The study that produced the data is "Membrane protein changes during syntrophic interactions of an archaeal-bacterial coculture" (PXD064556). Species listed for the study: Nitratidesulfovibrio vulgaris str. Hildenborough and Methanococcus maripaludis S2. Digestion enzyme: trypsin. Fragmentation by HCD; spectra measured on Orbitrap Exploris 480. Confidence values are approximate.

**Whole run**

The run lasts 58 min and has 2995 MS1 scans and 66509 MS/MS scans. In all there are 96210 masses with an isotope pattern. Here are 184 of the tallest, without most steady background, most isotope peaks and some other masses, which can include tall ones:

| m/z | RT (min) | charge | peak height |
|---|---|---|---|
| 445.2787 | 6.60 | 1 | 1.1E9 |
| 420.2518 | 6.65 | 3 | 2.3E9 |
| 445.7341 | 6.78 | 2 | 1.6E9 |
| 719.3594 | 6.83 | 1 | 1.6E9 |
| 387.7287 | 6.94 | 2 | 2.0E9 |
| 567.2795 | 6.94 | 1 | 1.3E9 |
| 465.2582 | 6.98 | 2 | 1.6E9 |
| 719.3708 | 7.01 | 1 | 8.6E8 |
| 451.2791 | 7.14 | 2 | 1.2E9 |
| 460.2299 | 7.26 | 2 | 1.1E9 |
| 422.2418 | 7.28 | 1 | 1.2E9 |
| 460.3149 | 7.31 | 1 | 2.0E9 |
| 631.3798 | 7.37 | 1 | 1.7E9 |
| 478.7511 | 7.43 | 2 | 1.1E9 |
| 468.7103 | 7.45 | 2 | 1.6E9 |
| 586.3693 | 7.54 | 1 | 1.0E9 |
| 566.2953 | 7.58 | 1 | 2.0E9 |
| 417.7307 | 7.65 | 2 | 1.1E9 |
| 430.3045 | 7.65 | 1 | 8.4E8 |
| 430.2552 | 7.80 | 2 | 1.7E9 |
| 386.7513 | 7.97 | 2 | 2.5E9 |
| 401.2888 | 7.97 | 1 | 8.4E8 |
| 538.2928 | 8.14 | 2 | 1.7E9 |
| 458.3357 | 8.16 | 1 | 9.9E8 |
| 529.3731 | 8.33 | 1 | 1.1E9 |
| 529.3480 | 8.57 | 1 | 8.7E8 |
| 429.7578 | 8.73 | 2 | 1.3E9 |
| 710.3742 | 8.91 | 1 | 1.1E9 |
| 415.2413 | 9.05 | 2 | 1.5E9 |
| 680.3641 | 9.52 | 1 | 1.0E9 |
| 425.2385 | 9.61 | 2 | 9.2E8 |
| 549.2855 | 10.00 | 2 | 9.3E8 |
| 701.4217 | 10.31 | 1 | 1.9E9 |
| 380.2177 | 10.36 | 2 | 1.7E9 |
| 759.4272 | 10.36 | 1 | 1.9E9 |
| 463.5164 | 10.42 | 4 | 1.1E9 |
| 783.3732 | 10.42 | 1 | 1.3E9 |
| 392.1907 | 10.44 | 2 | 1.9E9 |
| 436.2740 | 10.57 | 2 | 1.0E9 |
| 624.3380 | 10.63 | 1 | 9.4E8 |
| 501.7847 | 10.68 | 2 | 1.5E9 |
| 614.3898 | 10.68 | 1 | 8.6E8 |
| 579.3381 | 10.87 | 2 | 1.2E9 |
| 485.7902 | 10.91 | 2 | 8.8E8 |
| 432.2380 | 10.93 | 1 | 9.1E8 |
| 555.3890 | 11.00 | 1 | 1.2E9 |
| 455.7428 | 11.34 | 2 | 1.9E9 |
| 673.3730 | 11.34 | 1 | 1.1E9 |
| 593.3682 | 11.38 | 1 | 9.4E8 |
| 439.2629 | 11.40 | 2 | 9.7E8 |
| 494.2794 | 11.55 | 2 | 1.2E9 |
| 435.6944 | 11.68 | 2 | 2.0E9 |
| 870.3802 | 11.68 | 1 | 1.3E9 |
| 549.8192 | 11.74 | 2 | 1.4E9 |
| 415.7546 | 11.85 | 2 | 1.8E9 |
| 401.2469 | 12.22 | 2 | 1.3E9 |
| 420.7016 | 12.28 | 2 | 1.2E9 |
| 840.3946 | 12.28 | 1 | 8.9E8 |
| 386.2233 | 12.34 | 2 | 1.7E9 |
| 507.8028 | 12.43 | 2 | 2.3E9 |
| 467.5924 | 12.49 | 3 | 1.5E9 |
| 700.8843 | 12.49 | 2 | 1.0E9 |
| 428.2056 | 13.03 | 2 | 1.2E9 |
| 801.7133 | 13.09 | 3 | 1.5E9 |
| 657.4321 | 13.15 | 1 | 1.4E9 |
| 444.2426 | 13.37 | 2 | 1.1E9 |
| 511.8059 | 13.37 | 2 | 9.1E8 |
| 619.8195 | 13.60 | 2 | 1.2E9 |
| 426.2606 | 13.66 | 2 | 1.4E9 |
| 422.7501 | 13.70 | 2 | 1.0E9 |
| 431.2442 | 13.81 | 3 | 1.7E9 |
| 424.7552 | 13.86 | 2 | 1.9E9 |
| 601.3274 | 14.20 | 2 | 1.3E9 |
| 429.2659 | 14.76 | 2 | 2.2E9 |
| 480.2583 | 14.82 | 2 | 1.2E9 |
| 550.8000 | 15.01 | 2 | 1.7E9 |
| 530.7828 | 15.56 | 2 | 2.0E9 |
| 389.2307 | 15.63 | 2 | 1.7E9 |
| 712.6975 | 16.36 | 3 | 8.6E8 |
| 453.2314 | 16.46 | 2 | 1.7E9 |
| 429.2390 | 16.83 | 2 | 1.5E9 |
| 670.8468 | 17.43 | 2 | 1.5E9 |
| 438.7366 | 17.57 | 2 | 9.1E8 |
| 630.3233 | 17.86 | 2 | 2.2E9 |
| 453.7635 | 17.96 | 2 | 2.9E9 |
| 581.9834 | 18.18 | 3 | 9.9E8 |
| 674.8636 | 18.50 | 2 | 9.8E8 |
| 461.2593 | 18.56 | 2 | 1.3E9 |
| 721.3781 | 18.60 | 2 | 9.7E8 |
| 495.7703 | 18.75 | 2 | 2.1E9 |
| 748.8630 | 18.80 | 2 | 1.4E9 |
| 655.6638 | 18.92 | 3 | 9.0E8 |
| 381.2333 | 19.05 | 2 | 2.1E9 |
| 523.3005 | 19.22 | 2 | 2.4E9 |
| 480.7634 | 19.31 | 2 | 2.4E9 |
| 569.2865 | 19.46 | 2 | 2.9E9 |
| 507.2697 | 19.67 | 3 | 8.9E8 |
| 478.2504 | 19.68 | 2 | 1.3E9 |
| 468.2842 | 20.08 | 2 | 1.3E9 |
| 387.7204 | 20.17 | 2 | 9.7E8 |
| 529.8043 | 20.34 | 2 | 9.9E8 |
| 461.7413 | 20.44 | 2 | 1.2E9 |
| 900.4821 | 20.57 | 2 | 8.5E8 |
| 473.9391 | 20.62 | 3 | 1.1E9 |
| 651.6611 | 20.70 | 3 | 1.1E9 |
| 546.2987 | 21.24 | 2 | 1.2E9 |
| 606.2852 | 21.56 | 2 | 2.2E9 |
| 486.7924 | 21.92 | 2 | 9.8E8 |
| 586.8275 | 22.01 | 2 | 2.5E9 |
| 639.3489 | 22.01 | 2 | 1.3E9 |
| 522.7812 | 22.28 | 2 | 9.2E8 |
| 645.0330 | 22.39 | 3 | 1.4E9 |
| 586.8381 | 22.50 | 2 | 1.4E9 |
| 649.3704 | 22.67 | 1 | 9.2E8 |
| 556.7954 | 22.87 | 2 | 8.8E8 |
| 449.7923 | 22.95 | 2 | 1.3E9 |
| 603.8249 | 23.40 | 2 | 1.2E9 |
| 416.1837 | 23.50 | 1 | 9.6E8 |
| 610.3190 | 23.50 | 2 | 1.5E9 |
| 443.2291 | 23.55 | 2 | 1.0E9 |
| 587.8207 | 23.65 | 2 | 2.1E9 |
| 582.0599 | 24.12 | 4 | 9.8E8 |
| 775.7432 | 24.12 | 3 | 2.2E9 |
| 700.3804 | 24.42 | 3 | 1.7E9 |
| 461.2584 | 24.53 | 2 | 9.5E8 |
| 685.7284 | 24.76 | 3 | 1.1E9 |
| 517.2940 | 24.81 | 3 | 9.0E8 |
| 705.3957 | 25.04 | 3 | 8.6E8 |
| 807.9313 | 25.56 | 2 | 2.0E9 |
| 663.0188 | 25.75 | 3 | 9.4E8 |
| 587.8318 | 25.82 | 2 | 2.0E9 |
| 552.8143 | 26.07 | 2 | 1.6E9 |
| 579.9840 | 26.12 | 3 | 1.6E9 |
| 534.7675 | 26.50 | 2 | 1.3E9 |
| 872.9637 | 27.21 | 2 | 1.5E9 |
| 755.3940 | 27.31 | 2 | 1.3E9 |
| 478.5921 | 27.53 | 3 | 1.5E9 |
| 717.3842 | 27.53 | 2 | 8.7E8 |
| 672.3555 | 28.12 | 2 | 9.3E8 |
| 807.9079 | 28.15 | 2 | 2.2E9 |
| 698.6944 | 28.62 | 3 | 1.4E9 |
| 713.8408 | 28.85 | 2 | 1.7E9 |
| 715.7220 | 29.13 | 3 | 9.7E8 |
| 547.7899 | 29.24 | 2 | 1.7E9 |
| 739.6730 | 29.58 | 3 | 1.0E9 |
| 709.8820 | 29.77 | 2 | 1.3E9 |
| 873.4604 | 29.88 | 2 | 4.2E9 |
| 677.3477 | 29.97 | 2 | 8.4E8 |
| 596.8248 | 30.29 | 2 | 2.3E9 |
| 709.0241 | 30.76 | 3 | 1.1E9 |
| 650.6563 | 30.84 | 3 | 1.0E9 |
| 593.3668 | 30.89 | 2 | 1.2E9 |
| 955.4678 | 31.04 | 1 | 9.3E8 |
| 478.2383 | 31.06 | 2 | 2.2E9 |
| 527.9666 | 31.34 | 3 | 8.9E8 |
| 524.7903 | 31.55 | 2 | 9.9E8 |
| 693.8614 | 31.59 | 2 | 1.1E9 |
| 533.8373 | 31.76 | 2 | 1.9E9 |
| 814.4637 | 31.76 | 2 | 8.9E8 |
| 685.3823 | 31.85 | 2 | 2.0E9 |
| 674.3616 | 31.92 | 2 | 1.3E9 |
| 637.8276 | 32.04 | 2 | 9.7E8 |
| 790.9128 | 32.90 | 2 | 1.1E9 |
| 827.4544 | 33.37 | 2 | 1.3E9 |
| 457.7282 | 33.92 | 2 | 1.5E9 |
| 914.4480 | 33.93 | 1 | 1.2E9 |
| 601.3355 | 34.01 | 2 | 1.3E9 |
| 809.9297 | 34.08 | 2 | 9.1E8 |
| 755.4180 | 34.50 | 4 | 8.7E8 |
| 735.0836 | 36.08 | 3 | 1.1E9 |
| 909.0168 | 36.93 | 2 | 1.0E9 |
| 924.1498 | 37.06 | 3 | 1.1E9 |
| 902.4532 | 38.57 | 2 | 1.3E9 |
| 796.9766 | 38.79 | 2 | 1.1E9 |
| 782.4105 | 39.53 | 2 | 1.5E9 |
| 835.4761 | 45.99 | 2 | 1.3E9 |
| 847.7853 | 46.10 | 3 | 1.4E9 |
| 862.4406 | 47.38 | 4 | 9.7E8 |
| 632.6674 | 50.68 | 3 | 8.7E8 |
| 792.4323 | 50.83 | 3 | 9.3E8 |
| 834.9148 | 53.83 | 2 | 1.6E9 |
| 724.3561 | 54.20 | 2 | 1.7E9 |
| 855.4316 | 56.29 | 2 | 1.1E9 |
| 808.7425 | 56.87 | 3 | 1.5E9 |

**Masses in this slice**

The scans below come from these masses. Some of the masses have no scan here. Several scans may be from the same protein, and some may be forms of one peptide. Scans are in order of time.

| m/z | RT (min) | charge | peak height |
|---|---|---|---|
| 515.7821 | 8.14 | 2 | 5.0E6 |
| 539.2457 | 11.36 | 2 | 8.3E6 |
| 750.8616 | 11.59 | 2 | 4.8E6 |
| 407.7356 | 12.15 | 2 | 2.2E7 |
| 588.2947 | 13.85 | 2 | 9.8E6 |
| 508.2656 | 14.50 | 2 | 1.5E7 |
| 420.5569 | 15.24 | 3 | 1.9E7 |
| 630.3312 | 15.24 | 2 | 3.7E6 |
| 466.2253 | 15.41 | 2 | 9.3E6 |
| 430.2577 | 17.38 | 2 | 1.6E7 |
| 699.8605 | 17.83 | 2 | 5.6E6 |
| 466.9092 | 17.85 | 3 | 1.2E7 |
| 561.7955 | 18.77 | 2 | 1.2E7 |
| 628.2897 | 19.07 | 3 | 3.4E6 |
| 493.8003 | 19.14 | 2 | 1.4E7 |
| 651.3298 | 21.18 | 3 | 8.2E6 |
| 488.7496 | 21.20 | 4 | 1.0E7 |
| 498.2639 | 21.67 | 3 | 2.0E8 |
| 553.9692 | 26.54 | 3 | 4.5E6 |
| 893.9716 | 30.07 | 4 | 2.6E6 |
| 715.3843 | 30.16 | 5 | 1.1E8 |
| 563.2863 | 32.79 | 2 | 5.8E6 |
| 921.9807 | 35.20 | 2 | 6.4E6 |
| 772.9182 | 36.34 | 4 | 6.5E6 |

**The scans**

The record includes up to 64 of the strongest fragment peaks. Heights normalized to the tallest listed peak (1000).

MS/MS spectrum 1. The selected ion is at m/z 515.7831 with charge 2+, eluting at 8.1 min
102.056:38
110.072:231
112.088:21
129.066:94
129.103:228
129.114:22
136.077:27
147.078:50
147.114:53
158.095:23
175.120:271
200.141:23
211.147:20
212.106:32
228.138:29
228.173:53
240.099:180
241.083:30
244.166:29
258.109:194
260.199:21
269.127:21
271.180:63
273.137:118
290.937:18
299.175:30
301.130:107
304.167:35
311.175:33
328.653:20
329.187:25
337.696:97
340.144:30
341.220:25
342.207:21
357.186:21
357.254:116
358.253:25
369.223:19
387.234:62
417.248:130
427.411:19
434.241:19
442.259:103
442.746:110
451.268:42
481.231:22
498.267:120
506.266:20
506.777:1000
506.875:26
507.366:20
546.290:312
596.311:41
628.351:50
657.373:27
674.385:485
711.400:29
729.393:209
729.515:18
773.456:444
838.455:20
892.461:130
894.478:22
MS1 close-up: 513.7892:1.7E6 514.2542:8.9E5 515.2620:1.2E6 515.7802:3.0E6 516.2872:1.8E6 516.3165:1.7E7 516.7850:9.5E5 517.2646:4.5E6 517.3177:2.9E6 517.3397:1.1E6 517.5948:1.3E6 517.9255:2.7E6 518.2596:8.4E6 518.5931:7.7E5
Labelled peaks:
- 506.777: precursor-H2O++
- 674.385: y5
- 773.456: y6
- 546.290: y4
- 175.120: y1
- 258.109: b2
- 240.099: b2-H2O
- 417.248: y3
- 442.746: y7-NH3++
- 442.259: y7-H2O++
- 337.696: y5++
- 387.234: y6++
- 228.173: internal VK
- 596.311: b5-H2O
- 102.056: a1
- 241.083: b2-NH3
- 329.187: a3
- 158.095: y1-NH3
- 129.114: immonium R
- 112.088: immonium R-NH3
ID: EQVKEIER (99%)
From: Alanine--tRNA ligase (alaS, P61710, Methanococcus maripaludis)

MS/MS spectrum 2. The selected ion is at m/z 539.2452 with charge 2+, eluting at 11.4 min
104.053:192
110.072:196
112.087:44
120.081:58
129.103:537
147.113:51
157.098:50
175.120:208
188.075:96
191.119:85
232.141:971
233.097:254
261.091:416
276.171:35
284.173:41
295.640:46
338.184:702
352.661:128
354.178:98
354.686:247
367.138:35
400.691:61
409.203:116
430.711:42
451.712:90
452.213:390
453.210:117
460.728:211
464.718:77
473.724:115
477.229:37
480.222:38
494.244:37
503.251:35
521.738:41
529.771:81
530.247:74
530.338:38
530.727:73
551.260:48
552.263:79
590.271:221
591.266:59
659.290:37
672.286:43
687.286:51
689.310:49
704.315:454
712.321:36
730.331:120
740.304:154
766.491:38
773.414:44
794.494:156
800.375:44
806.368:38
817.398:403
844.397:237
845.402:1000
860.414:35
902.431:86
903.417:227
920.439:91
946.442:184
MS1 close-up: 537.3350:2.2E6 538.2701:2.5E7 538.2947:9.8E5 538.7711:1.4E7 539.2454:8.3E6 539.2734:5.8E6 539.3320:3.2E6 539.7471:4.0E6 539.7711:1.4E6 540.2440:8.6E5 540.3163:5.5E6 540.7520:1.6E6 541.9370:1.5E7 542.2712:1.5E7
Labelled peaks:
- 338.184: y2
- 704.315: y5
- 261.091: b2
- 817.398: y6
- 233.097: a2
- 590.271: y4
- 175.120: y1
- 110.072: immonium H
- 104.053: immonium M
- 946.442: y7
- 740.304: b6
- 352.661: y5++
- 453.210: y3
- 409.203: y6++
- 473.724: y7++
- 464.718: y7-H2O++
- 530.727: precursor-NH3++
- 400.691: y6-NH3++
- 687.286: y5-NH3
- 295.640: y4++
- 800.375: y6-NH3
- 112.087: immonium R-NH3
- 480.222: internal INHD
- 367.138: internal NHD
ID: MEINHDYR (99%)
From: Alanine--tRNA ligase (alaS, P61710, Methanococcus maripaludis)

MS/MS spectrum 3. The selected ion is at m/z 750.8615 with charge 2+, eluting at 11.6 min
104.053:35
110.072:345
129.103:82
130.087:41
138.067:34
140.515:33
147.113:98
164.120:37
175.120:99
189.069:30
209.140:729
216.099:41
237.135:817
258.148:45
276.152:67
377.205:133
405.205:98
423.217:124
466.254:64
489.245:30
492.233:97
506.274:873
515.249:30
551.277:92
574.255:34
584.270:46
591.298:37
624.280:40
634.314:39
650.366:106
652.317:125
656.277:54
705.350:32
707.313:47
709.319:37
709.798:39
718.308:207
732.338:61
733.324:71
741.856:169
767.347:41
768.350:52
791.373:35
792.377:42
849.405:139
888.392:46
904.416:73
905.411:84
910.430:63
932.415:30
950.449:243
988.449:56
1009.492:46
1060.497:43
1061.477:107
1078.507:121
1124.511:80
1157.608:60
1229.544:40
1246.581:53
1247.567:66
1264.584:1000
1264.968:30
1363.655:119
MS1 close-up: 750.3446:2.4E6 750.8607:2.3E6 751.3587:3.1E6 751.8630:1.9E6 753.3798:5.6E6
Labelled peaks:
- 1264.584: y11
- 237.135: b2
- 209.140: a2
- 110.072: immonium H
- 950.449: y9
- 741.856: precursor-H2O++
- 849.405: y8
- 377.205: y3
- 652.317: b5
- 423.217: b3
- 1078.507: y10
- 1363.655: y12
- 1061.477: y10-NH3
- 405.205: b3-H2O
- 147.113: y1
- 492.233: y4
- 551.277: b4
- 129.103: y1-H2O
- 1124.511: b10
- 276.152: y2
- 1247.567: y11-NH3
- 910.430: b8
- 1246.581: y11-H2O
- 1009.492: b9
- 258.148: y2-H2O
- 1060.497: y10-H2O
- 792.377: y7
- 130.087: y1-NH3
- 624.280: y11-NH3++
- 634.314: b5-H2O
- 591.298: y5
- 705.350: y6
ID: HVWQTGSNVDTEK (99%)
From: Alanine--tRNA ligase (alaS, P61710, Methanococcus maripaludis)

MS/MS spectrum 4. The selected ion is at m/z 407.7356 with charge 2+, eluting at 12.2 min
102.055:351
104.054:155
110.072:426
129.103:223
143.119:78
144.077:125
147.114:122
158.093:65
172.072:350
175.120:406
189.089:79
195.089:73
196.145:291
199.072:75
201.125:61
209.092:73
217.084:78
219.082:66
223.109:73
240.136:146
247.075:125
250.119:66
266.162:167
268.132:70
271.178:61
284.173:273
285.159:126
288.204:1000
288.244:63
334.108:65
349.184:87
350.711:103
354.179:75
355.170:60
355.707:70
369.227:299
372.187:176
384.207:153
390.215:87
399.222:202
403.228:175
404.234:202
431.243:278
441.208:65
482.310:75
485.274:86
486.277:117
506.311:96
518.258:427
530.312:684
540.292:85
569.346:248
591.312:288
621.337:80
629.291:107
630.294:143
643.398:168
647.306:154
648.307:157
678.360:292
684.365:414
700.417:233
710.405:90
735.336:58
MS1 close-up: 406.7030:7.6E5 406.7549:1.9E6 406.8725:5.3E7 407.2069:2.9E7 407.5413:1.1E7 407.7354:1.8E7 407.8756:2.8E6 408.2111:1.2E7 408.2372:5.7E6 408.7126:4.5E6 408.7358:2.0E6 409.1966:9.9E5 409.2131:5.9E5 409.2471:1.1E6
Labelled peaks:
- 530.312: y4
- 110.072: immonium H
- 172.072: b2
- 431.243: y3
- 284.173: y2
- 700.417: y6
- 129.103: y1-H2O
- 399.222: precursor-NH3++
- 643.398: y5
- 266.162: y2-H2O
- 384.207: internal VFH
- 285.159: b3
- 144.077: a2
- 147.114: y1
- 350.711: y6++
- 268.132: b3-NH3
ID: NGIVFHK (99%)
From: Alanine--tRNA ligase (alaS, P61710, Methanococcus maripaludis)
Probably co-isolated: NKELSEDDLR [z=3] - y1 175.120, y2 288.204, b3 372.187, b4 485.274, y4 518.258, y5 647.306

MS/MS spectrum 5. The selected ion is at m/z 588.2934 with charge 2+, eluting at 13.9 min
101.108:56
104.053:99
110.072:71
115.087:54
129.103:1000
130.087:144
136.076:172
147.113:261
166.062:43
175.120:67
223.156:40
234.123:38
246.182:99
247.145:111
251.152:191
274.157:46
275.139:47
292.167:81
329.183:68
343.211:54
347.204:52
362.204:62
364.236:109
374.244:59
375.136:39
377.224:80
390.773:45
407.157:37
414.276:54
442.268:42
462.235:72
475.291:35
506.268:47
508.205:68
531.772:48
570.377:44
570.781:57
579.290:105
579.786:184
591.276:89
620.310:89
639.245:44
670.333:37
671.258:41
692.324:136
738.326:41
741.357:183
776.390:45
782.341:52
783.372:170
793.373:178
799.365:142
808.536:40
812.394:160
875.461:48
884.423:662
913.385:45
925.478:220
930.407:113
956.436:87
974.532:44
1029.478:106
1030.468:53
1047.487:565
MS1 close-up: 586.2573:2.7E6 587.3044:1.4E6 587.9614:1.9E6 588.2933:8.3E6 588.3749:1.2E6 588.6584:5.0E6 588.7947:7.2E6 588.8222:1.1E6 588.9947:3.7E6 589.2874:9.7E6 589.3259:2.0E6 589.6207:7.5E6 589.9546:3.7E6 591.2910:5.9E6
Labelled peaks:
- 129.103: y1-H2O
- 884.423: y7
- 1047.487: y8
- 147.113: y1
- 579.786: precursor-NH3++
- 136.076: immonium Y
- 783.372: y6
- 130.087: y1-NH3
- 799.365: b6
- 930.407: b7
- 1029.478: b8
- 579.290: precursor-H2O++
- 104.053: immonium M
- 246.182: y2
- 620.310: y5
- 292.167: b2
- 377.224: y3
- 508.205: internal TYNE
- 101.108: a1
- 1030.468: y8-NH3
- 782.341: b6-NH3
- 275.139: b2-NH3
- 506.268: y4
- 274.157: b2-H2O
- 913.385: b7-NH3
- 375.136: internal NEM
- 407.157: internal YNE
ID: KYTYNEMVK (99%)
From: Alanine--tRNA ligase (alaS, P61710, Methanococcus maripaludis)
Probably co-isolated: IKKVEPLYTTEDATR [z=3] - y1 175.120, y3 347.204, y4 462.235, y5 591.276, y6 692.324, y7 793.373, b7 808.536, y8 956.436

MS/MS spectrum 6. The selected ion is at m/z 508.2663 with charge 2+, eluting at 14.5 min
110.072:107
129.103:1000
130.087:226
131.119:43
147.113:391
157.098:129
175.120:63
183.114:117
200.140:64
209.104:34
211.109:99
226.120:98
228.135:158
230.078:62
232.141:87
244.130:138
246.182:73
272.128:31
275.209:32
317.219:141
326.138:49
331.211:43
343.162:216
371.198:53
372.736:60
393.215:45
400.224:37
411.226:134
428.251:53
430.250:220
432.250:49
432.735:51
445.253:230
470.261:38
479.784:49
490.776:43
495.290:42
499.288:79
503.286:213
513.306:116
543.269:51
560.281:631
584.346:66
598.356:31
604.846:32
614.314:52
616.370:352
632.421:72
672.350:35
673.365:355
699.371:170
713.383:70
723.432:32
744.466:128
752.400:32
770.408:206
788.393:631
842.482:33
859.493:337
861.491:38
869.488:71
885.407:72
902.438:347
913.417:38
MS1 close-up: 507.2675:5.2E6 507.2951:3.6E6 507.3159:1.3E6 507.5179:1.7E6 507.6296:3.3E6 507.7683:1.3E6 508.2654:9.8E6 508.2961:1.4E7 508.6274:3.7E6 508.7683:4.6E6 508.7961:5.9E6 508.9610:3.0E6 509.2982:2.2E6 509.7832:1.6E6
Labelled peaks:
- 560.281: y5
- 788.393: y7
- 673.365: y6
- 902.438: y8
- 445.253: y4
- 343.162: b3
- 228.135: b2
- 211.109: b2-NH3
- 232.141: y2
- 885.407: y8-NH3
- 200.140: a2
- 175.120: y1
- 326.138: b3-NH3
- 331.211: y3
- 272.128: y5-NH3++
ID: LNDIDNVGR (99%)
From: Alanine--tRNA ligase (alaS, P61710, Methanococcus maripaludis)

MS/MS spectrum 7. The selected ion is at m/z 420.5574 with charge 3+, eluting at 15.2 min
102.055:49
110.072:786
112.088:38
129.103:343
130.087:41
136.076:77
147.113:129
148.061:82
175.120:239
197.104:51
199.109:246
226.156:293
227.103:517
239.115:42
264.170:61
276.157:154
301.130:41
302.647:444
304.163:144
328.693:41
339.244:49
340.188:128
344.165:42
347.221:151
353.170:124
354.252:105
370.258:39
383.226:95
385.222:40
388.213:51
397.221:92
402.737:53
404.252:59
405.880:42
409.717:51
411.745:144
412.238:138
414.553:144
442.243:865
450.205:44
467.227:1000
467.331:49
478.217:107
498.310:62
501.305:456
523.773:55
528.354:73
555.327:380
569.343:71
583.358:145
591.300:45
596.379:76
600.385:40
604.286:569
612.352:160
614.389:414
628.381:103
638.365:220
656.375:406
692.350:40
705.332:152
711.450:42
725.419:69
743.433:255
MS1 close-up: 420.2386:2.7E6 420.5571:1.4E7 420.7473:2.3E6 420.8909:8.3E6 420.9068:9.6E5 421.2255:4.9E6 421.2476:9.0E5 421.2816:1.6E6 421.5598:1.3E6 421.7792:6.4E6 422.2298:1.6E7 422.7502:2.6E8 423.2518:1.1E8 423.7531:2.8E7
Labelled peaks:
- 467.227: y3
- 442.243: b4
- 110.072: immonium H
- 604.286: y4
- 302.647: y4++
- 656.375: b6
- 555.327: b5
- 175.120: y1
- 638.365: b6-H2O
- 705.332: y5
- 304.163: y2
- 414.553: precursor-H2O+++
- 353.170: y5++
- 628.381: a6
- 397.221: b7++
- 136.076: immonium Y
- 523.773: y8++
- 197.104: b2-NH3
- 388.213: b7-H2O++
- 409.717: y6++
- 102.055: immonium E
- 450.205: y3-NH3
- 239.115: internal TH
- 344.165: y5-H2O++
- 301.130: internal HY
- 328.693: b6++
- 385.222: internal RLD
- 112.088: immonium R-NH3
ID: GRLDITHYER (99%)
From: Alanine--tRNA ligase (alaS, P61710, Methanococcus maripaludis)

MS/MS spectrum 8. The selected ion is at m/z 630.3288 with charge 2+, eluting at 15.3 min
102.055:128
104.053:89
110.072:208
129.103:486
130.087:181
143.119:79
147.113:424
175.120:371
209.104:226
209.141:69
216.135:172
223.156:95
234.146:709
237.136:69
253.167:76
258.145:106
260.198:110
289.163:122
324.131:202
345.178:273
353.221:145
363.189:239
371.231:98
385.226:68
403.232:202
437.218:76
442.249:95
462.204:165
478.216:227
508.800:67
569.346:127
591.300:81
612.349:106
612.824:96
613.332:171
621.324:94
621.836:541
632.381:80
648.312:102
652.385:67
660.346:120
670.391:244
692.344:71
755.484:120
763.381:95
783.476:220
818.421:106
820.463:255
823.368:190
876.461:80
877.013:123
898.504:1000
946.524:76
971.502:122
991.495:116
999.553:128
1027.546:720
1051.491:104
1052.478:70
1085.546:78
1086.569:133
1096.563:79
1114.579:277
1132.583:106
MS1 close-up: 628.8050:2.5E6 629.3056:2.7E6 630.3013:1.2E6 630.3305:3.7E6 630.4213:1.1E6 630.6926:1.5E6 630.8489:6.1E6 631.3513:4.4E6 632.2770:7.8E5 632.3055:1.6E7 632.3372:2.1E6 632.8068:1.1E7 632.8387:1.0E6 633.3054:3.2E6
Labelled peaks:
- 175.120: y1
- 110.072: immonium H
- 102.055: immonium E
- 818.421: y6
- 442.249: b4
- 621.324: precursor-H2O++
- 1085.546: b9
ID: GRLDITHYER (35%)
From: Alanine--tRNA ligase (alaS, P61710, Methanococcus maripaludis), if the peptide is right

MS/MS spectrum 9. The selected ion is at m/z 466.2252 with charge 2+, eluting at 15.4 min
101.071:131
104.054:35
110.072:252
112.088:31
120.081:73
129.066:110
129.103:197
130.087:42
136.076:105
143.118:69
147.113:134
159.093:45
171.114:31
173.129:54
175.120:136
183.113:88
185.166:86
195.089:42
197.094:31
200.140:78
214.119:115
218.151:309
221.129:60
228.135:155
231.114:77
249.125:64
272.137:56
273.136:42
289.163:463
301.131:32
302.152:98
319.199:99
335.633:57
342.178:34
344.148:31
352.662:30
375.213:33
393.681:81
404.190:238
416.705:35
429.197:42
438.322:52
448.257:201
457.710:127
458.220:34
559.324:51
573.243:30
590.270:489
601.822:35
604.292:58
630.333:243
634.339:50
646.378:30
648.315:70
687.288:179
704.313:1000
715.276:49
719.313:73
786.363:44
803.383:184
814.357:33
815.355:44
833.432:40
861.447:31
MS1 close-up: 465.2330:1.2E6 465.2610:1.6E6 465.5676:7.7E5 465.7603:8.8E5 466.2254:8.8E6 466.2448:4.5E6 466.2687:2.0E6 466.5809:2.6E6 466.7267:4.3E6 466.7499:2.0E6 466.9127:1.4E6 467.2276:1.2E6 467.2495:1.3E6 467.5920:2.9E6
Labelled peaks:
- 704.313: y5
- 590.270: y4
- 289.163: y2
- 404.190: y3
- 803.383: y6
- 687.288: y5-NH3
- 228.135: b3
- 175.120: y1
- 101.071: a2
- 457.710: precursor-NH3++
- 214.119: internal VN
- 129.066: b2
- 393.681: y6-NH3++
- 200.140: a3
- 143.118: internal AV-CO
- 272.137: y2-NH3
- 159.093: immonium W
- 786.363: y6-NH3
- 429.197: y7-NH3++
- 273.136: internal NW-CO
- 342.178: b4
- 301.131: internal NW
- 112.088: immonium R-NH3
- 344.148: y5-NH3++
- 171.114: internal AV
- 352.662: y5++
- 573.243: y4-NH3
ID: GAVNWDNR (99%)
From: Alanine--tRNA ligase (alaS, P61710, Methanococcus maripaludis)

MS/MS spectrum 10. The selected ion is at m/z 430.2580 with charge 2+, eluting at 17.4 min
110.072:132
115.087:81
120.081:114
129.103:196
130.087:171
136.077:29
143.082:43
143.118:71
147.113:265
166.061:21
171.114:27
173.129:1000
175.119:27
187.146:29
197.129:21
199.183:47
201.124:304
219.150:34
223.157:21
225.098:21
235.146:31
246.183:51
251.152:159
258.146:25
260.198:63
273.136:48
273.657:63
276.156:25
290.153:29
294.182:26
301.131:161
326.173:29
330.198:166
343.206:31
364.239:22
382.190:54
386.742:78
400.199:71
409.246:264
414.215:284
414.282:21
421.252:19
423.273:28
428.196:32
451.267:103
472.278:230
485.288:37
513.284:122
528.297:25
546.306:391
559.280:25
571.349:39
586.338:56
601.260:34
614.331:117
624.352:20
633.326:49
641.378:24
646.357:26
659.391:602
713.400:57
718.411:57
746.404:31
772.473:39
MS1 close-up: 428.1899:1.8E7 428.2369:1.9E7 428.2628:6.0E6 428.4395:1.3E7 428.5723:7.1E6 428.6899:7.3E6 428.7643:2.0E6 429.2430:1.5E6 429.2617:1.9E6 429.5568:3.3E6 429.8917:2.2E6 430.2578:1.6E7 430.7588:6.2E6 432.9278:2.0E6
Labelled peaks:
- 173.129: a2
- 659.391: y5
- 201.124: b2
- 414.215: internal REQ
- 147.113: y1
- 129.103: y1-H2O
- 130.087: y1-NH3
- 330.198: y5++
- 513.284: internal REQV
- 614.331: b5
- 713.400: b6
- 586.338: a5
- 246.183: y2
- 641.378: y5-H2O
- 421.252: precursor-H2O++
ID: ISREQVK (25%)
From: Alanine--tRNA ligase (alaS, P61710, Methanococcus maripaludis), if the peptide is right

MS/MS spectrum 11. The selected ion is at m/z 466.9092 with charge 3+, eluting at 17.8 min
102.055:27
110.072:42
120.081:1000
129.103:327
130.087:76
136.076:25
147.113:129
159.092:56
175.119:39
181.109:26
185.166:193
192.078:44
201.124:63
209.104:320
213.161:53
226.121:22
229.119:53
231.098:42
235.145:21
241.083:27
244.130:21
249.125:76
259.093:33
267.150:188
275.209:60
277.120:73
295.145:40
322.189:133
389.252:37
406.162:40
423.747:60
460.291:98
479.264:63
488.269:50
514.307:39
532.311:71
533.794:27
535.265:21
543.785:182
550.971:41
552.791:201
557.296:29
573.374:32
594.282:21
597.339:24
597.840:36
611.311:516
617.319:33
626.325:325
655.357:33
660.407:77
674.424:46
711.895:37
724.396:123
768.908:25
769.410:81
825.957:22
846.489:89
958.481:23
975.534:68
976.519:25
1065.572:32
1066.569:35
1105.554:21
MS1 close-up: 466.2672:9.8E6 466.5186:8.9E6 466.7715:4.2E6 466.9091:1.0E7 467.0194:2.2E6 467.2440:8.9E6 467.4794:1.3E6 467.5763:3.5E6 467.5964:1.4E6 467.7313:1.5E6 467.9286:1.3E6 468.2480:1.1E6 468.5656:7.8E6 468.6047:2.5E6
Labelled peaks:
- 120.081: immonium F
- 129.103: y1-H2O
- 626.325: y9++
- 552.791: y8++
- 267.150: a2
- 543.785: y8-H2O++
- 147.113: y1
- 846.489: y6
- 660.407: y5
- 130.087: y1-NH3
- 249.125: internal FE-CO
- 277.120: internal FE
- 532.311: y4
- 975.534: y7
- 479.264: y7-H2O++
- 275.209: y2
- 423.747: y6++
- 159.092: immonium W
- 488.269: y7++
- 231.098: internal EE-CO
- 295.145: b2
- 406.162: internal FEE
- 617.319: y9-H2O++
- 259.093: internal EE
- 241.083: internal EE-H2O
- 102.055: immonium E
ID: FFEEWKEQKK (99%)
From: Alanine--tRNA ligase (alaS, P61710, Methanococcus maripaludis)

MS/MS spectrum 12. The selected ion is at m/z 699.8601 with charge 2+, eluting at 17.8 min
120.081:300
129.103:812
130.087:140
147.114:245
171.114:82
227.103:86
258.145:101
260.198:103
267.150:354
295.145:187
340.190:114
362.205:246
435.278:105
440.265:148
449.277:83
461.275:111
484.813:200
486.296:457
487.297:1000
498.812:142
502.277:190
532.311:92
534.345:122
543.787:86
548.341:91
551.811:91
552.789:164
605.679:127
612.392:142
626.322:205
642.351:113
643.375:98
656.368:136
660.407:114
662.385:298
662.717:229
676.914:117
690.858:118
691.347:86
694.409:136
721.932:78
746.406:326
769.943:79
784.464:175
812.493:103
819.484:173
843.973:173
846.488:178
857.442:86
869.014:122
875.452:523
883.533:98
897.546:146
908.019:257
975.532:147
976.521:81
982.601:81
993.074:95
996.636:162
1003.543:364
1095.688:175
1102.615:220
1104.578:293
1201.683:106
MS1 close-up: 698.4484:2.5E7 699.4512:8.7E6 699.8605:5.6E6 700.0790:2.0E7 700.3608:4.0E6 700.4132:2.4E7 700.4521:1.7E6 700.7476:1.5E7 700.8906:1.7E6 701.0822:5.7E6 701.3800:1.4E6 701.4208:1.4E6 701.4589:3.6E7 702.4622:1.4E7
Same neutral mass as scan 11, at another charge and at about the same time. The peaks in common include that scan's b2, y1, y4, y5, y6, y7, y8++ and y9++.
Labelled peaks:
- 129.103: y1-H2O
- 267.150: a2
- 120.081: immonium F
- 1104.578: y8
- 147.114: y1
- 626.322: y9++
- 295.145: b2
- 846.488: y6
- 552.789: y8++
- 975.532: y7
- 130.087: y1-NH3
- 690.858: precursor-H2O++
- 660.407: y5
- 643.375: y5-NH3
- 532.311: y4
- 691.347: precursor-NH3++
- 543.787: y8-H2O++
ID: FFEEWKEQKK (99%)
From: Alanine--tRNA ligase (alaS, P61710, Methanococcus maripaludis)
Probably co-isolated: IGIKEDKIVVKEGEVVSQK [z=3] - b2 171.114, y3 362.205, y4 461.275, b6 656.368, y7 746.406, b7 784.464, y8 875.452, b8 897.546, y9 1003.543, b10 1095.688, y10 1102.615, y11 1201.683

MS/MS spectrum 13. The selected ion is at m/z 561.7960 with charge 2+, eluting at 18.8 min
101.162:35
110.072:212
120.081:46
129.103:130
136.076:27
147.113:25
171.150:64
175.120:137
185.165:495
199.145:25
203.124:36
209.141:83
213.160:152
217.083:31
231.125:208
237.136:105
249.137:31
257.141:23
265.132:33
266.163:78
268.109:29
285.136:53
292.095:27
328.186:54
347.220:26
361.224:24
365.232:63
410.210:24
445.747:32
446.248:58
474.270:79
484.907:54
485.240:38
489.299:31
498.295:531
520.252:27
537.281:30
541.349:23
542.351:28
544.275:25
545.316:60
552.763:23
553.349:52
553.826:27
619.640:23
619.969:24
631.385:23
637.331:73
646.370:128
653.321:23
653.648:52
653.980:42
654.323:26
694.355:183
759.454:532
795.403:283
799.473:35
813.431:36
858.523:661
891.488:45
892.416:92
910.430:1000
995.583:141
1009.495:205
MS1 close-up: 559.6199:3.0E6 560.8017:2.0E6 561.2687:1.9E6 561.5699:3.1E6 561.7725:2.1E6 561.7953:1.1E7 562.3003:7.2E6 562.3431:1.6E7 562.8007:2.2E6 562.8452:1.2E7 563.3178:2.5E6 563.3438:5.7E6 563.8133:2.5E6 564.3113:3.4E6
Labelled peaks:
- 910.430: y8
- 185.165: a2
- 795.403: y7
- 1009.495: y9
- 694.355: y6
- 213.160: b2
- 175.120: y1
- 892.416: y8-H2O
- 474.270: y4
- 637.331: y5
- 328.186: b3
- 136.076: immonium Y
ID: IVDTGYGIER (99%)
From: Alanine--tRNA ligase (alaS, P61710, Methanococcus maripaludis)
Probably co-isolated: KHVLTWLAR [z=2] - b2 266.163, b3 365.232, y5 646.370, y6 759.454, y7 858.523, y8 995.583

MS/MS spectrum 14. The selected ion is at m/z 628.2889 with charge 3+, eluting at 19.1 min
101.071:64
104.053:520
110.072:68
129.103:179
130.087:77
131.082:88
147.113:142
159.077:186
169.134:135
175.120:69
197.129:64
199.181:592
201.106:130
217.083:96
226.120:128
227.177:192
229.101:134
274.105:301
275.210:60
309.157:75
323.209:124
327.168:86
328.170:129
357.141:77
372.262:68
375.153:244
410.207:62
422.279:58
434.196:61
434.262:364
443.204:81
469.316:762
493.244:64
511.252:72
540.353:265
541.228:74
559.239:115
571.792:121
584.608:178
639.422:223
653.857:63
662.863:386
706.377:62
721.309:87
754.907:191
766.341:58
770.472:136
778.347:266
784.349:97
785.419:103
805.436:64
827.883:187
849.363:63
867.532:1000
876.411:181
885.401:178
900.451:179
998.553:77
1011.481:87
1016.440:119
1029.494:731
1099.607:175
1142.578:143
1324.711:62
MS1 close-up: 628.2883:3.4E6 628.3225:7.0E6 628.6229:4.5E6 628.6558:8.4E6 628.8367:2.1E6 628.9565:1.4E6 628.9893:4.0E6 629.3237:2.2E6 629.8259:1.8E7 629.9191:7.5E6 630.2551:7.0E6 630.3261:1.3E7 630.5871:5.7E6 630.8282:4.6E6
Labelled peaks:
- 104.053: immonium M
- 778.347: y13++
- 827.883: y14++
- 876.411: y15++
- 129.103: y1-H2O
- 584.608: y15+++
- 147.113: y1
- 229.101: b2
- 201.106: a2
- 328.170: b3
- 130.087: y1-NH3
- 101.071: immonium Q
ID: MPVNSTFMDRNDAEQK (90%)
From: Alanine--tRNA ligase (alaS, P61710, Methanococcus maripaludis)
Probably co-isolated: TGDTPSPQTMPMVAPPKK [z=3] - b2 159.077, b3 274.105, y2 275.210, y3 372.262, b4 375.153, y4 469.316, y5 540.353, b6 559.239, y6 639.422, b8 784.349, b9 885.401, y9 998.553, b10 1016.440, y10 1099.607, y12 1324.711

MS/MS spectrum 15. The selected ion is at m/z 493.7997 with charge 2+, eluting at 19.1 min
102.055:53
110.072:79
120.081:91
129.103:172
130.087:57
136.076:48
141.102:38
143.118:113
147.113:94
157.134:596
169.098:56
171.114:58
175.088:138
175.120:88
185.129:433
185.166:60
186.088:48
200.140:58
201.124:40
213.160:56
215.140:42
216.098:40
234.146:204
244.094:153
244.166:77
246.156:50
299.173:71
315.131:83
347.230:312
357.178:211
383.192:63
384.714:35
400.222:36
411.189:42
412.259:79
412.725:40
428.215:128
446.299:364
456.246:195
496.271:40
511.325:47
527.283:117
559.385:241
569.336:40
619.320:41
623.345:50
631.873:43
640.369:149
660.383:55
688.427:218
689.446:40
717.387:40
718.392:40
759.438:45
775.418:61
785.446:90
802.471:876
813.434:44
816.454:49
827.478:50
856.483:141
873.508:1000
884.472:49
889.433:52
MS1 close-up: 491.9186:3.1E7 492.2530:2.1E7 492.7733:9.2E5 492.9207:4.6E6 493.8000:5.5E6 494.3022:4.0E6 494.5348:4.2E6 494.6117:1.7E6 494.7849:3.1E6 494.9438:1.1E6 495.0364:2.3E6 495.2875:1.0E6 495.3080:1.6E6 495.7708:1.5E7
Labelled peaks:
- 873.508: y8
- 802.471: y7
- 157.134: a2
- 185.129: b2
- 446.299: y4
- 347.230: y3
- 559.385: y5
- 688.427: y6
- 357.178: internal NEI
- 234.146: y2
- 456.246: internal NEIV
- 129.103: y1-H2O
- 244.094: internal NE
- 640.369: b6
- 856.483: y8-NH3
- 428.215: b4
- 147.113: y1
- 785.446: y7-NH3
- 315.131: internal ANE
- 299.173: b3
- 185.166: internal IV-CO
- 130.087: y1-NH3
- 213.160: internal IV
- 102.055: immonium E
- 623.345: b6-NH3
- 186.088: internal AN
- 411.189: b4-NH3
- 215.140: y4-NH3++
- 216.098: internal NE-CO
- 201.124: internal LS
- 400.222: a4
ID: IANEIVLSK (99%)
From: Alanine--tRNA ligase (alaS, P61710, Methanococcus maripaludis)

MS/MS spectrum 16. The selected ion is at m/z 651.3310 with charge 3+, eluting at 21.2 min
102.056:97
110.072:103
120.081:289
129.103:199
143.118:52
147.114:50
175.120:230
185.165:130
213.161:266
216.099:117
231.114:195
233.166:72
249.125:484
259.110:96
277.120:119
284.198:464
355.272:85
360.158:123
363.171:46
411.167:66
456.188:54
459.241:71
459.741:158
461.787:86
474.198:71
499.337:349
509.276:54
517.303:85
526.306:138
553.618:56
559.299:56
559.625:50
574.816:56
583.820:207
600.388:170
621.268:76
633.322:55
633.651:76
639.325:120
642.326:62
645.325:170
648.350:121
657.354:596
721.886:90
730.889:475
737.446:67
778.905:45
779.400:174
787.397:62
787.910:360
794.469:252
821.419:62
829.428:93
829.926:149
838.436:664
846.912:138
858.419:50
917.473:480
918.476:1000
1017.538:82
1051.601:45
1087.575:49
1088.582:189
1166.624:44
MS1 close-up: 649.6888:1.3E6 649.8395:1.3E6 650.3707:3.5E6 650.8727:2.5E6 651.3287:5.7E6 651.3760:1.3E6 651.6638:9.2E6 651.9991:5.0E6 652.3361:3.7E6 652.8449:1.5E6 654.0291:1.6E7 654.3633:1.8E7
Labelled peaks:
- 838.436: y14++
- 657.354: y11++
- 249.125: a2
- 730.889: y12++
- 787.910: y13++
- 499.337: y4
- 120.081: immonium F
- 794.469: y7
- 175.120: y1
- 583.820: y10++
- 779.400: y13-NH3++
- 600.388: y5
- 645.325: precursor-H2O+++
- 829.926: y14-NH3++
- 526.306: y9++
- 360.158: b3-H2O
- 648.350: y11-H2O++
- 277.120: b2
- 216.099: internal TN
- 110.072: immonium H
- 102.056: a1
- 259.110: b2-H2O
- 829.428: y14-H2O++
- 721.886: y12-H2O++
- 461.787: y8++
- 517.303: y9-H2O++
- 621.268: b5-H2O
- 474.198: b4-H2O
- 737.446: y6
- 574.816: y10-H2O++
- 363.171: internal FTN
- 778.905: y13-H2O++
- 1051.601: y9
- 1166.624: y10
ID: EFTNFFDEKGHTPVKR (99%)
From: Alanine--tRNA ligase (alaS, P61710, Methanococcus maripaludis)

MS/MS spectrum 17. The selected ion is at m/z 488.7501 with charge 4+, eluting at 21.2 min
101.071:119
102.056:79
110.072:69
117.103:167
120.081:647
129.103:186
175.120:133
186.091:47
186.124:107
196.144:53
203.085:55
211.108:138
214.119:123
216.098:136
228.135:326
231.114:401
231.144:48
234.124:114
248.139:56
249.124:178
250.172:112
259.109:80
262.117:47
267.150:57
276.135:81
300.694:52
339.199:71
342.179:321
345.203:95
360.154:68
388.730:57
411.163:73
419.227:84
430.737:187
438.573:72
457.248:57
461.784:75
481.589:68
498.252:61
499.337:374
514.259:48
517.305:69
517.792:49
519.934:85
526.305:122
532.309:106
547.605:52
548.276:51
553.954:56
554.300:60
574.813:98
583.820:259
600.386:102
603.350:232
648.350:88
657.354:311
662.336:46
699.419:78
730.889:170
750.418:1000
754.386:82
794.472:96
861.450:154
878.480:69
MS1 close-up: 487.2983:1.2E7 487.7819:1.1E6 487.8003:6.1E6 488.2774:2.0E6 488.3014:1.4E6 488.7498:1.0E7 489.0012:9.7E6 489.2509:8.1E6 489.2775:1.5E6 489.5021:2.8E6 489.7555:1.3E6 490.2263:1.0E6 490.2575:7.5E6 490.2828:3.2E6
Same neutral mass as scan 16, in a different charge state and at about the same time. Recurring here: that scan's y4, y5, y7, y8++, y9++, y10++, y11++ and y12++.
Labelled peaks:
- 120.081: immonium F
- 499.337: y4
- 657.354: y11++
- 583.820: y10++
- 249.124: a2
- 730.889: y12++
- 175.120: y1
- 526.305: y9++
- 250.172: y4++
- 600.386: y5
- 574.813: y10-H2O++
- 794.472: y7
- 648.350: y11-H2O++
- 259.109: b2-H2O
- 102.056: a1
- 461.784: y8++
- 438.573: y11+++
- 517.305: y9-H2O++
- 110.072: immonium H
- 360.154: b3-H2O
- 388.730: y7-H2O++
- 300.694: y5++
- 517.792: y9-NH3++
ID: EFTNFFDEKGHTPVKR (99%)
From: Alanine--tRNA ligase (alaS, P61710, Methanococcus maripaludis)

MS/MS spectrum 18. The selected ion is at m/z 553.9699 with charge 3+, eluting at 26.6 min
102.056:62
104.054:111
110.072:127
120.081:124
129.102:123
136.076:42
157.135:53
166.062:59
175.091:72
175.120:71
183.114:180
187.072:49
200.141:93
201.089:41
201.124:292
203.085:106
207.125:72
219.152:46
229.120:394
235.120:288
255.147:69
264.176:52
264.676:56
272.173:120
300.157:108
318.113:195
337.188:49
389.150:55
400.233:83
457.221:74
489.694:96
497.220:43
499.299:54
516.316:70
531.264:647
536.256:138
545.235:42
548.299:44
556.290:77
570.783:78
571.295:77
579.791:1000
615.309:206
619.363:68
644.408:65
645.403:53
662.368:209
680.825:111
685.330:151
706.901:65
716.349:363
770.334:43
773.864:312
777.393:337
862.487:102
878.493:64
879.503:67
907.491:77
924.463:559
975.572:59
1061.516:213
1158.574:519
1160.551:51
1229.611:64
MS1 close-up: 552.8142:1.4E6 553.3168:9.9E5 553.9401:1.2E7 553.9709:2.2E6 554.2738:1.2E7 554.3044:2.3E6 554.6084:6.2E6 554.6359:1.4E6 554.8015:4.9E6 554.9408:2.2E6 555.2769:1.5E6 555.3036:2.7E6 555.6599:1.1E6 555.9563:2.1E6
Labelled peaks:
- 685.330: b6
- 104.054: immonium M
- 862.487: y7
- 556.290: b5
- 457.221: b4
- 175.120: y1
- 516.316: y4
- 644.408: y5
- 102.056: immonium E
- 975.572: y8
- 499.299: y4-NH3
- 548.299: precursor-NH3+++
ID: RGENVELSMKDLIR (45%); else RGENVEISMKDLIR (45%)
These differ only by I and L, which have the same mass.
From: Alanine--tRNA ligase (alaS, P61710, Methanococcus maripaludis)
Probably co-isolated: LDAMAPHFDYVQPR [z=3] - b2 229.120, y2 272.173, b3 300.157, y3 400.233, y5 662.368, y6 777.393, y7 924.463, y8 1061.516, y9 1158.574, y10 1229.611

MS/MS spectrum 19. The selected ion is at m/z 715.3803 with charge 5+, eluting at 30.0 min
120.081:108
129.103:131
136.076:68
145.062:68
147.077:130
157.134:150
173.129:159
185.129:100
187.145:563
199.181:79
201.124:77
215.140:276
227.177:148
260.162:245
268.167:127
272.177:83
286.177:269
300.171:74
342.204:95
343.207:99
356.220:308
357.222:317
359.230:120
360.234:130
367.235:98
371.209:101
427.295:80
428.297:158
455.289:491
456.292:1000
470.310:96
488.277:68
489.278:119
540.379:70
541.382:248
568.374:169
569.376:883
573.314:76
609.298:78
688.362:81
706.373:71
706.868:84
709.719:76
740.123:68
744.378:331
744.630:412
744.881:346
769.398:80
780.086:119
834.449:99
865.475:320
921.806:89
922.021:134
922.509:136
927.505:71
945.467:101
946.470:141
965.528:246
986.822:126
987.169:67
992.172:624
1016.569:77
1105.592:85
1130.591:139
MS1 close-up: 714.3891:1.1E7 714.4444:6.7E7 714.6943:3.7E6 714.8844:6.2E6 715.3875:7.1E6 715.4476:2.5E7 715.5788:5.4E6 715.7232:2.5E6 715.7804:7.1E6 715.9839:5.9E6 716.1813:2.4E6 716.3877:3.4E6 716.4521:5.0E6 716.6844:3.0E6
Labelled peaks:
- 992.172: y25+++
- 187.145: a2
- 215.140: b2
- 286.177: b3
- 129.103: y1-H2O
- 268.167: b3-H2O
- 359.230: y3-NH3
- 780.086: y20+++
- 120.081: immonium F
- 834.449: y21+++
- 1016.569: y9
- 136.076: immonium Y
ID: TIAITVPDNFYTIVAERHEEEKPEEVVSTKK (60%)
From: Alanine--tRNA ligase (alaS, P61710, Methanococcus maripaludis), if the peptide is right

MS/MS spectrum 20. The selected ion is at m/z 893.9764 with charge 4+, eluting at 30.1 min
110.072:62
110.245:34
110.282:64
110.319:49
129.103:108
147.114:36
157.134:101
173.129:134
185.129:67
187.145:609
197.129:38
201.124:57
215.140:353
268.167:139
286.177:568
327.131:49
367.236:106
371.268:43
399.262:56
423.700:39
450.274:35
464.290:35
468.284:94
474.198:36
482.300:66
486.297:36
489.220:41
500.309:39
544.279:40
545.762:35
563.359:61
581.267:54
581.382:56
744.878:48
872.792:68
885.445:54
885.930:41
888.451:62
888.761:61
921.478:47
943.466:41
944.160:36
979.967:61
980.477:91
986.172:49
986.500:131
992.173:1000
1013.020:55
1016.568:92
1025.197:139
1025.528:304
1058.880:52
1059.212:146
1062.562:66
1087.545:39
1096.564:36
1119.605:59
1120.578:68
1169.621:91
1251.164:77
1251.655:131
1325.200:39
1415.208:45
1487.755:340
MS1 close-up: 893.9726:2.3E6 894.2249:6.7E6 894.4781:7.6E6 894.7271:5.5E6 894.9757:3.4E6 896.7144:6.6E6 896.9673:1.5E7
Labelled peaks:
- 992.173: y25+++
- 187.145: a2
- 286.177: b3
- 215.140: b2
- 1487.755: y25++
- 1025.528: y26+++ M+1
- 1059.212: y27+++ M+1
- 1025.197: y26+++
- 268.167: b3-H2O
- 173.129: internal TV-CO
- 1251.655: y21++ M+1
- 129.103: y1-H2O
- 157.134: internal IA-CO
- 1016.568: y9
- 1169.621: y20++
- 1251.164: y21++
- 185.129: internal IA
- 1062.562: y18++
- 482.300: b5-H2O
- 110.072: immonium H
- 201.124: internal TV
- 399.262: b4
- 1013.020: y17++
- 885.445: b23+++
- 1058.880: y27+++
- 327.131: internal PDN
- 921.478: y23+++
- 371.268: a4
- 500.309: b5
- 197.129: b2-H2O
- 1096.564: y28+++
- 474.198: internal PDNF
- 147.114: y1
ID: TIAITVPDNFYTIVAERHEEEKPEEVVSTKK (90%)
From: Alanine--tRNA ligase (alaS, P61710, Methanococcus maripaludis)

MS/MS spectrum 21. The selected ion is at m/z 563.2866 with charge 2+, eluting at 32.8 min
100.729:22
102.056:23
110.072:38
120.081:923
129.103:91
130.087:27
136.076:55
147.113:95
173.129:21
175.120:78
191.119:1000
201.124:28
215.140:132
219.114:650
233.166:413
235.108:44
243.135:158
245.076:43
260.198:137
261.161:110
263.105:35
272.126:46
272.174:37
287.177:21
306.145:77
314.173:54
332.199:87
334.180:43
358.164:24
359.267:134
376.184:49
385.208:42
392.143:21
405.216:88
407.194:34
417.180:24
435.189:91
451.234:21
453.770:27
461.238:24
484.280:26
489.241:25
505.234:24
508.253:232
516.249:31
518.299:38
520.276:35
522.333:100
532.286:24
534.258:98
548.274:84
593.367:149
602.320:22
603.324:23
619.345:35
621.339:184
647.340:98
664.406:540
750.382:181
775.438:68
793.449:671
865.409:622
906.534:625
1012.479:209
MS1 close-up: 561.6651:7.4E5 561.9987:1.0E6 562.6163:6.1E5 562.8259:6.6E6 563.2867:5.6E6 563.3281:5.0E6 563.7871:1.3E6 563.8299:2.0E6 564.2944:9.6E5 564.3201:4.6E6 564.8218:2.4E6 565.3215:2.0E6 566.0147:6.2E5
Labelled peaks:
- 120.081: immonium F
- 865.409: y7
- 233.166: a2
- 508.253: y4
- 1012.479: y8
- 621.339: y5
- 750.382: y6
- 261.161: b2
- 175.120: y1
- 376.184: b3
- 505.234: b4
- 358.164: internal DEL
- 603.324: y5-H2O
- 102.056: immonium E
- 451.234: y3
ID: LFDELGFER (99%)
From: Alanine--tRNA ligase (alaS, P61710, Methanococcus maripaludis)
Probably co-isolated: AFLEAAYVLK [z=2] - y1 147.113, b2 219.114, y2 260.198, b3 332.199, y3 359.267, y4 522.333, y5 593.367, y6 664.406, y7 793.449, y8 906.534

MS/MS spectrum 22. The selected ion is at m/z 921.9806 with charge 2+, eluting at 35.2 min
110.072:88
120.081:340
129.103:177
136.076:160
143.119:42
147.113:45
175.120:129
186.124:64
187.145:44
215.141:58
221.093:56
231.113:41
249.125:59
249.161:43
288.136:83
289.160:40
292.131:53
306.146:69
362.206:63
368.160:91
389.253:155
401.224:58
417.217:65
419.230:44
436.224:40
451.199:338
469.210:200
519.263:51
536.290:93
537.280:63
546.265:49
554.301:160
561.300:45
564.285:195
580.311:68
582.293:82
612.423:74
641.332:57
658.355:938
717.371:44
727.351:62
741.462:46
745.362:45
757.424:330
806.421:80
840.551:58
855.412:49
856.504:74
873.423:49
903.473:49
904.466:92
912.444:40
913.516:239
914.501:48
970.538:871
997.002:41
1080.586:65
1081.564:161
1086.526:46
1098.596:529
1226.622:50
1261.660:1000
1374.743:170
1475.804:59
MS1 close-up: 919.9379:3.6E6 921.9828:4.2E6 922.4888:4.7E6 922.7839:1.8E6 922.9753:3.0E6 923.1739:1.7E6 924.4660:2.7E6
Labelled peaks:
- 1261.660: y12
- 658.355: y6
- 970.538: y10
- 1098.596: y11
- 120.081: immonium F
- 451.199: b4-H2O
- 757.424: y7
- 913.516: y9
- 469.210: b4
- 564.285: b5-H2O
- 1374.743: y13
- 1081.564: y11-NH3
- 554.301: a5
- 136.076: immonium Y
- 389.253: y3
- 175.120: y1
- 368.160: b3
- 288.136: internal GFT-H2O
- 582.293: b5
- 856.504: y8
- 306.146: internal GFT
- 1080.586: y11-H2O
- 727.351: b6-H2O
- 249.125: internal FT
- 1475.804: y14
- 215.141: internal TI
- 641.332: y6-NH3
- 221.093: b2
- 292.131: internal YQ
- 873.423: b7
- 855.412: b7-H2O
- 1086.526: b10
- 745.362: b6
- 561.300: y5
- 419.230: internal GFTI
- 187.145: internal TI-CO
- 231.113: internal FT-H2O
ID: YGFTIYQGGVVPGDTLR (99%)
From: Alanine--tRNA ligase (alaS, P61710, Methanococcus maripaludis)

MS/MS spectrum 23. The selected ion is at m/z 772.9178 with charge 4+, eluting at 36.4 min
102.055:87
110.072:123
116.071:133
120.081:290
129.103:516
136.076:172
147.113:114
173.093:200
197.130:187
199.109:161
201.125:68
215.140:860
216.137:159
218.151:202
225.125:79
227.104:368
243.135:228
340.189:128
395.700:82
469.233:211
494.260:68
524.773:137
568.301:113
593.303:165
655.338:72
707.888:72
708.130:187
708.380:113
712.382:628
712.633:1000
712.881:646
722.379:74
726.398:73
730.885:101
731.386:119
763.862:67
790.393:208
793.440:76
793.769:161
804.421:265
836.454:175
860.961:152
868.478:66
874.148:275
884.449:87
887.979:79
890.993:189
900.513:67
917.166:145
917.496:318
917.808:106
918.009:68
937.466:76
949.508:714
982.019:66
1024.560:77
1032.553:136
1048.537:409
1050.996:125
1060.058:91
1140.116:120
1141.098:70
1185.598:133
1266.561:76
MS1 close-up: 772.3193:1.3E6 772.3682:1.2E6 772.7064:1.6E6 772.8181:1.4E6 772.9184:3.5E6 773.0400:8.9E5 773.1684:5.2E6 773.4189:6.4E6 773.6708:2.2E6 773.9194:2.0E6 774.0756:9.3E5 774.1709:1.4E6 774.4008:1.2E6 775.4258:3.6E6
Labelled peaks:
- 712.633: y24++++ M+1
- 215.140: a2
- 949.508: y24+++
- 712.881: y24++++ M+2
- 712.382: y24++++
- 129.103: y1-H2O
- 1048.537: y9
- 227.104: internal PE
- 917.496: y15++
- 120.081: immonium F
- 874.148: y22+++
- 804.421: y13++
- 243.135: b2
- 469.233: b4
- 218.151: y2
- 836.454: y21+++
- 593.303: y10++
- 793.769: y20+++ M+1
- 199.109: internal PT
- 216.137: internal SK
- 860.961: y14++
- 917.166: y23+++
- 524.773: y9++
- 1032.553: y17++
- 1185.598: y10
- 340.189: b3
- 110.072: immonium H
- 1140.116: y19++
- 731.386: y12++ M+1
- 147.113: y1
- 568.301: internal PELEV
- 730.885: y12++
- 102.055: a1
- 225.125: b2-H2O
- 793.440: y20+++
- 722.379: y6
- 655.338: internal PELEVS
- 494.260: y4
- 201.125: y2-NH3
- 982.019: y16++
ID: ELPELEVSKTELLFFKHPTQVEFEAK (99%)
From: Alanine--tRNA ligase (alaS, P61710, Methanococcus maripaludis)

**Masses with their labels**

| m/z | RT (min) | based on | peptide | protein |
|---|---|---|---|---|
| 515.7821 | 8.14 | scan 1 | EQVKEIER | alaS |
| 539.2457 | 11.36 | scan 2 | MEINHDYR | alaS |
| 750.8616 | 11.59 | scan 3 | HVWQTGSNVDTEK | alaS |
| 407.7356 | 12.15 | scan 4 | NGIVFHK | alaS |
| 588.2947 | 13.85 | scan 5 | KYTYNEMVK | alaS |
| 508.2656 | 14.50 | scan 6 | LNDIDNVGR | alaS |
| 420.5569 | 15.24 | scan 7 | GRLDITHYER | alaS |
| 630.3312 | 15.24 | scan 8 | GRLDITHYER (only a guess) | alaS, if the peptide is right |
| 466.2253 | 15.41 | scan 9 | GAVNWDNR | alaS |
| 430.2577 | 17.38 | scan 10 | ISREQVK (only a guess) | alaS, if the peptide is right |
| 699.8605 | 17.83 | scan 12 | FFEEWKEQKK | alaS |
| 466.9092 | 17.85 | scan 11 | FFEEWKEQKK | alaS |
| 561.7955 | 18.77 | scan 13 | IVDTGYGIER | alaS |
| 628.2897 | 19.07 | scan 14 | MPVNSTFMDRNDAEQK | alaS |
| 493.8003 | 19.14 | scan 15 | IANEIVLSK | alaS |
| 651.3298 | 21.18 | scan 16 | EFTNFFDEKGHTPVKR | alaS |
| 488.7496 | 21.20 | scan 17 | EFTNFFDEKGHTPVKR | alaS |
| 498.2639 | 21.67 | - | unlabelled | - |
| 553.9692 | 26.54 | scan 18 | RGENVELSMKDLIR (I or L uncertain) | alaS |
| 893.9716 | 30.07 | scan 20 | TIAITVPDNFYTIVAERHEEEKPEEVVSTKK | alaS |
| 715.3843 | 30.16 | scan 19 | TIAITVPDNFYTIVAERHEEEKPEEVVSTKK (uncertain) | alaS, if the peptide is right |
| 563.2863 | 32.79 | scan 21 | LFDELGFER | alaS |
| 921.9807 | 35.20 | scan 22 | YGFTIYQGGVVPGDTLR | alaS |
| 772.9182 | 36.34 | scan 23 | ELPELEVSKTELLFFKHPTQVEFEAK | alaS |

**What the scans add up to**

- Scans 1, 2, 3, 4, 5, 6, 7, 9, 11, 12, 13, 14, 15, 16, 17, 18, 20, 21, 22 and 23: 18 peptides of Alanine--tRNA ligase (alaS, P61710, Methanococcus maripaludis). These scans cover residues 1-8, 11-19, 58-82, 129-137, 232-241, 463-519, 561-567, 582-589, 613-635, 639-688, 769-778 and 846-859 of its 892 residues. Scans 8, 10 and 19 may belong here too.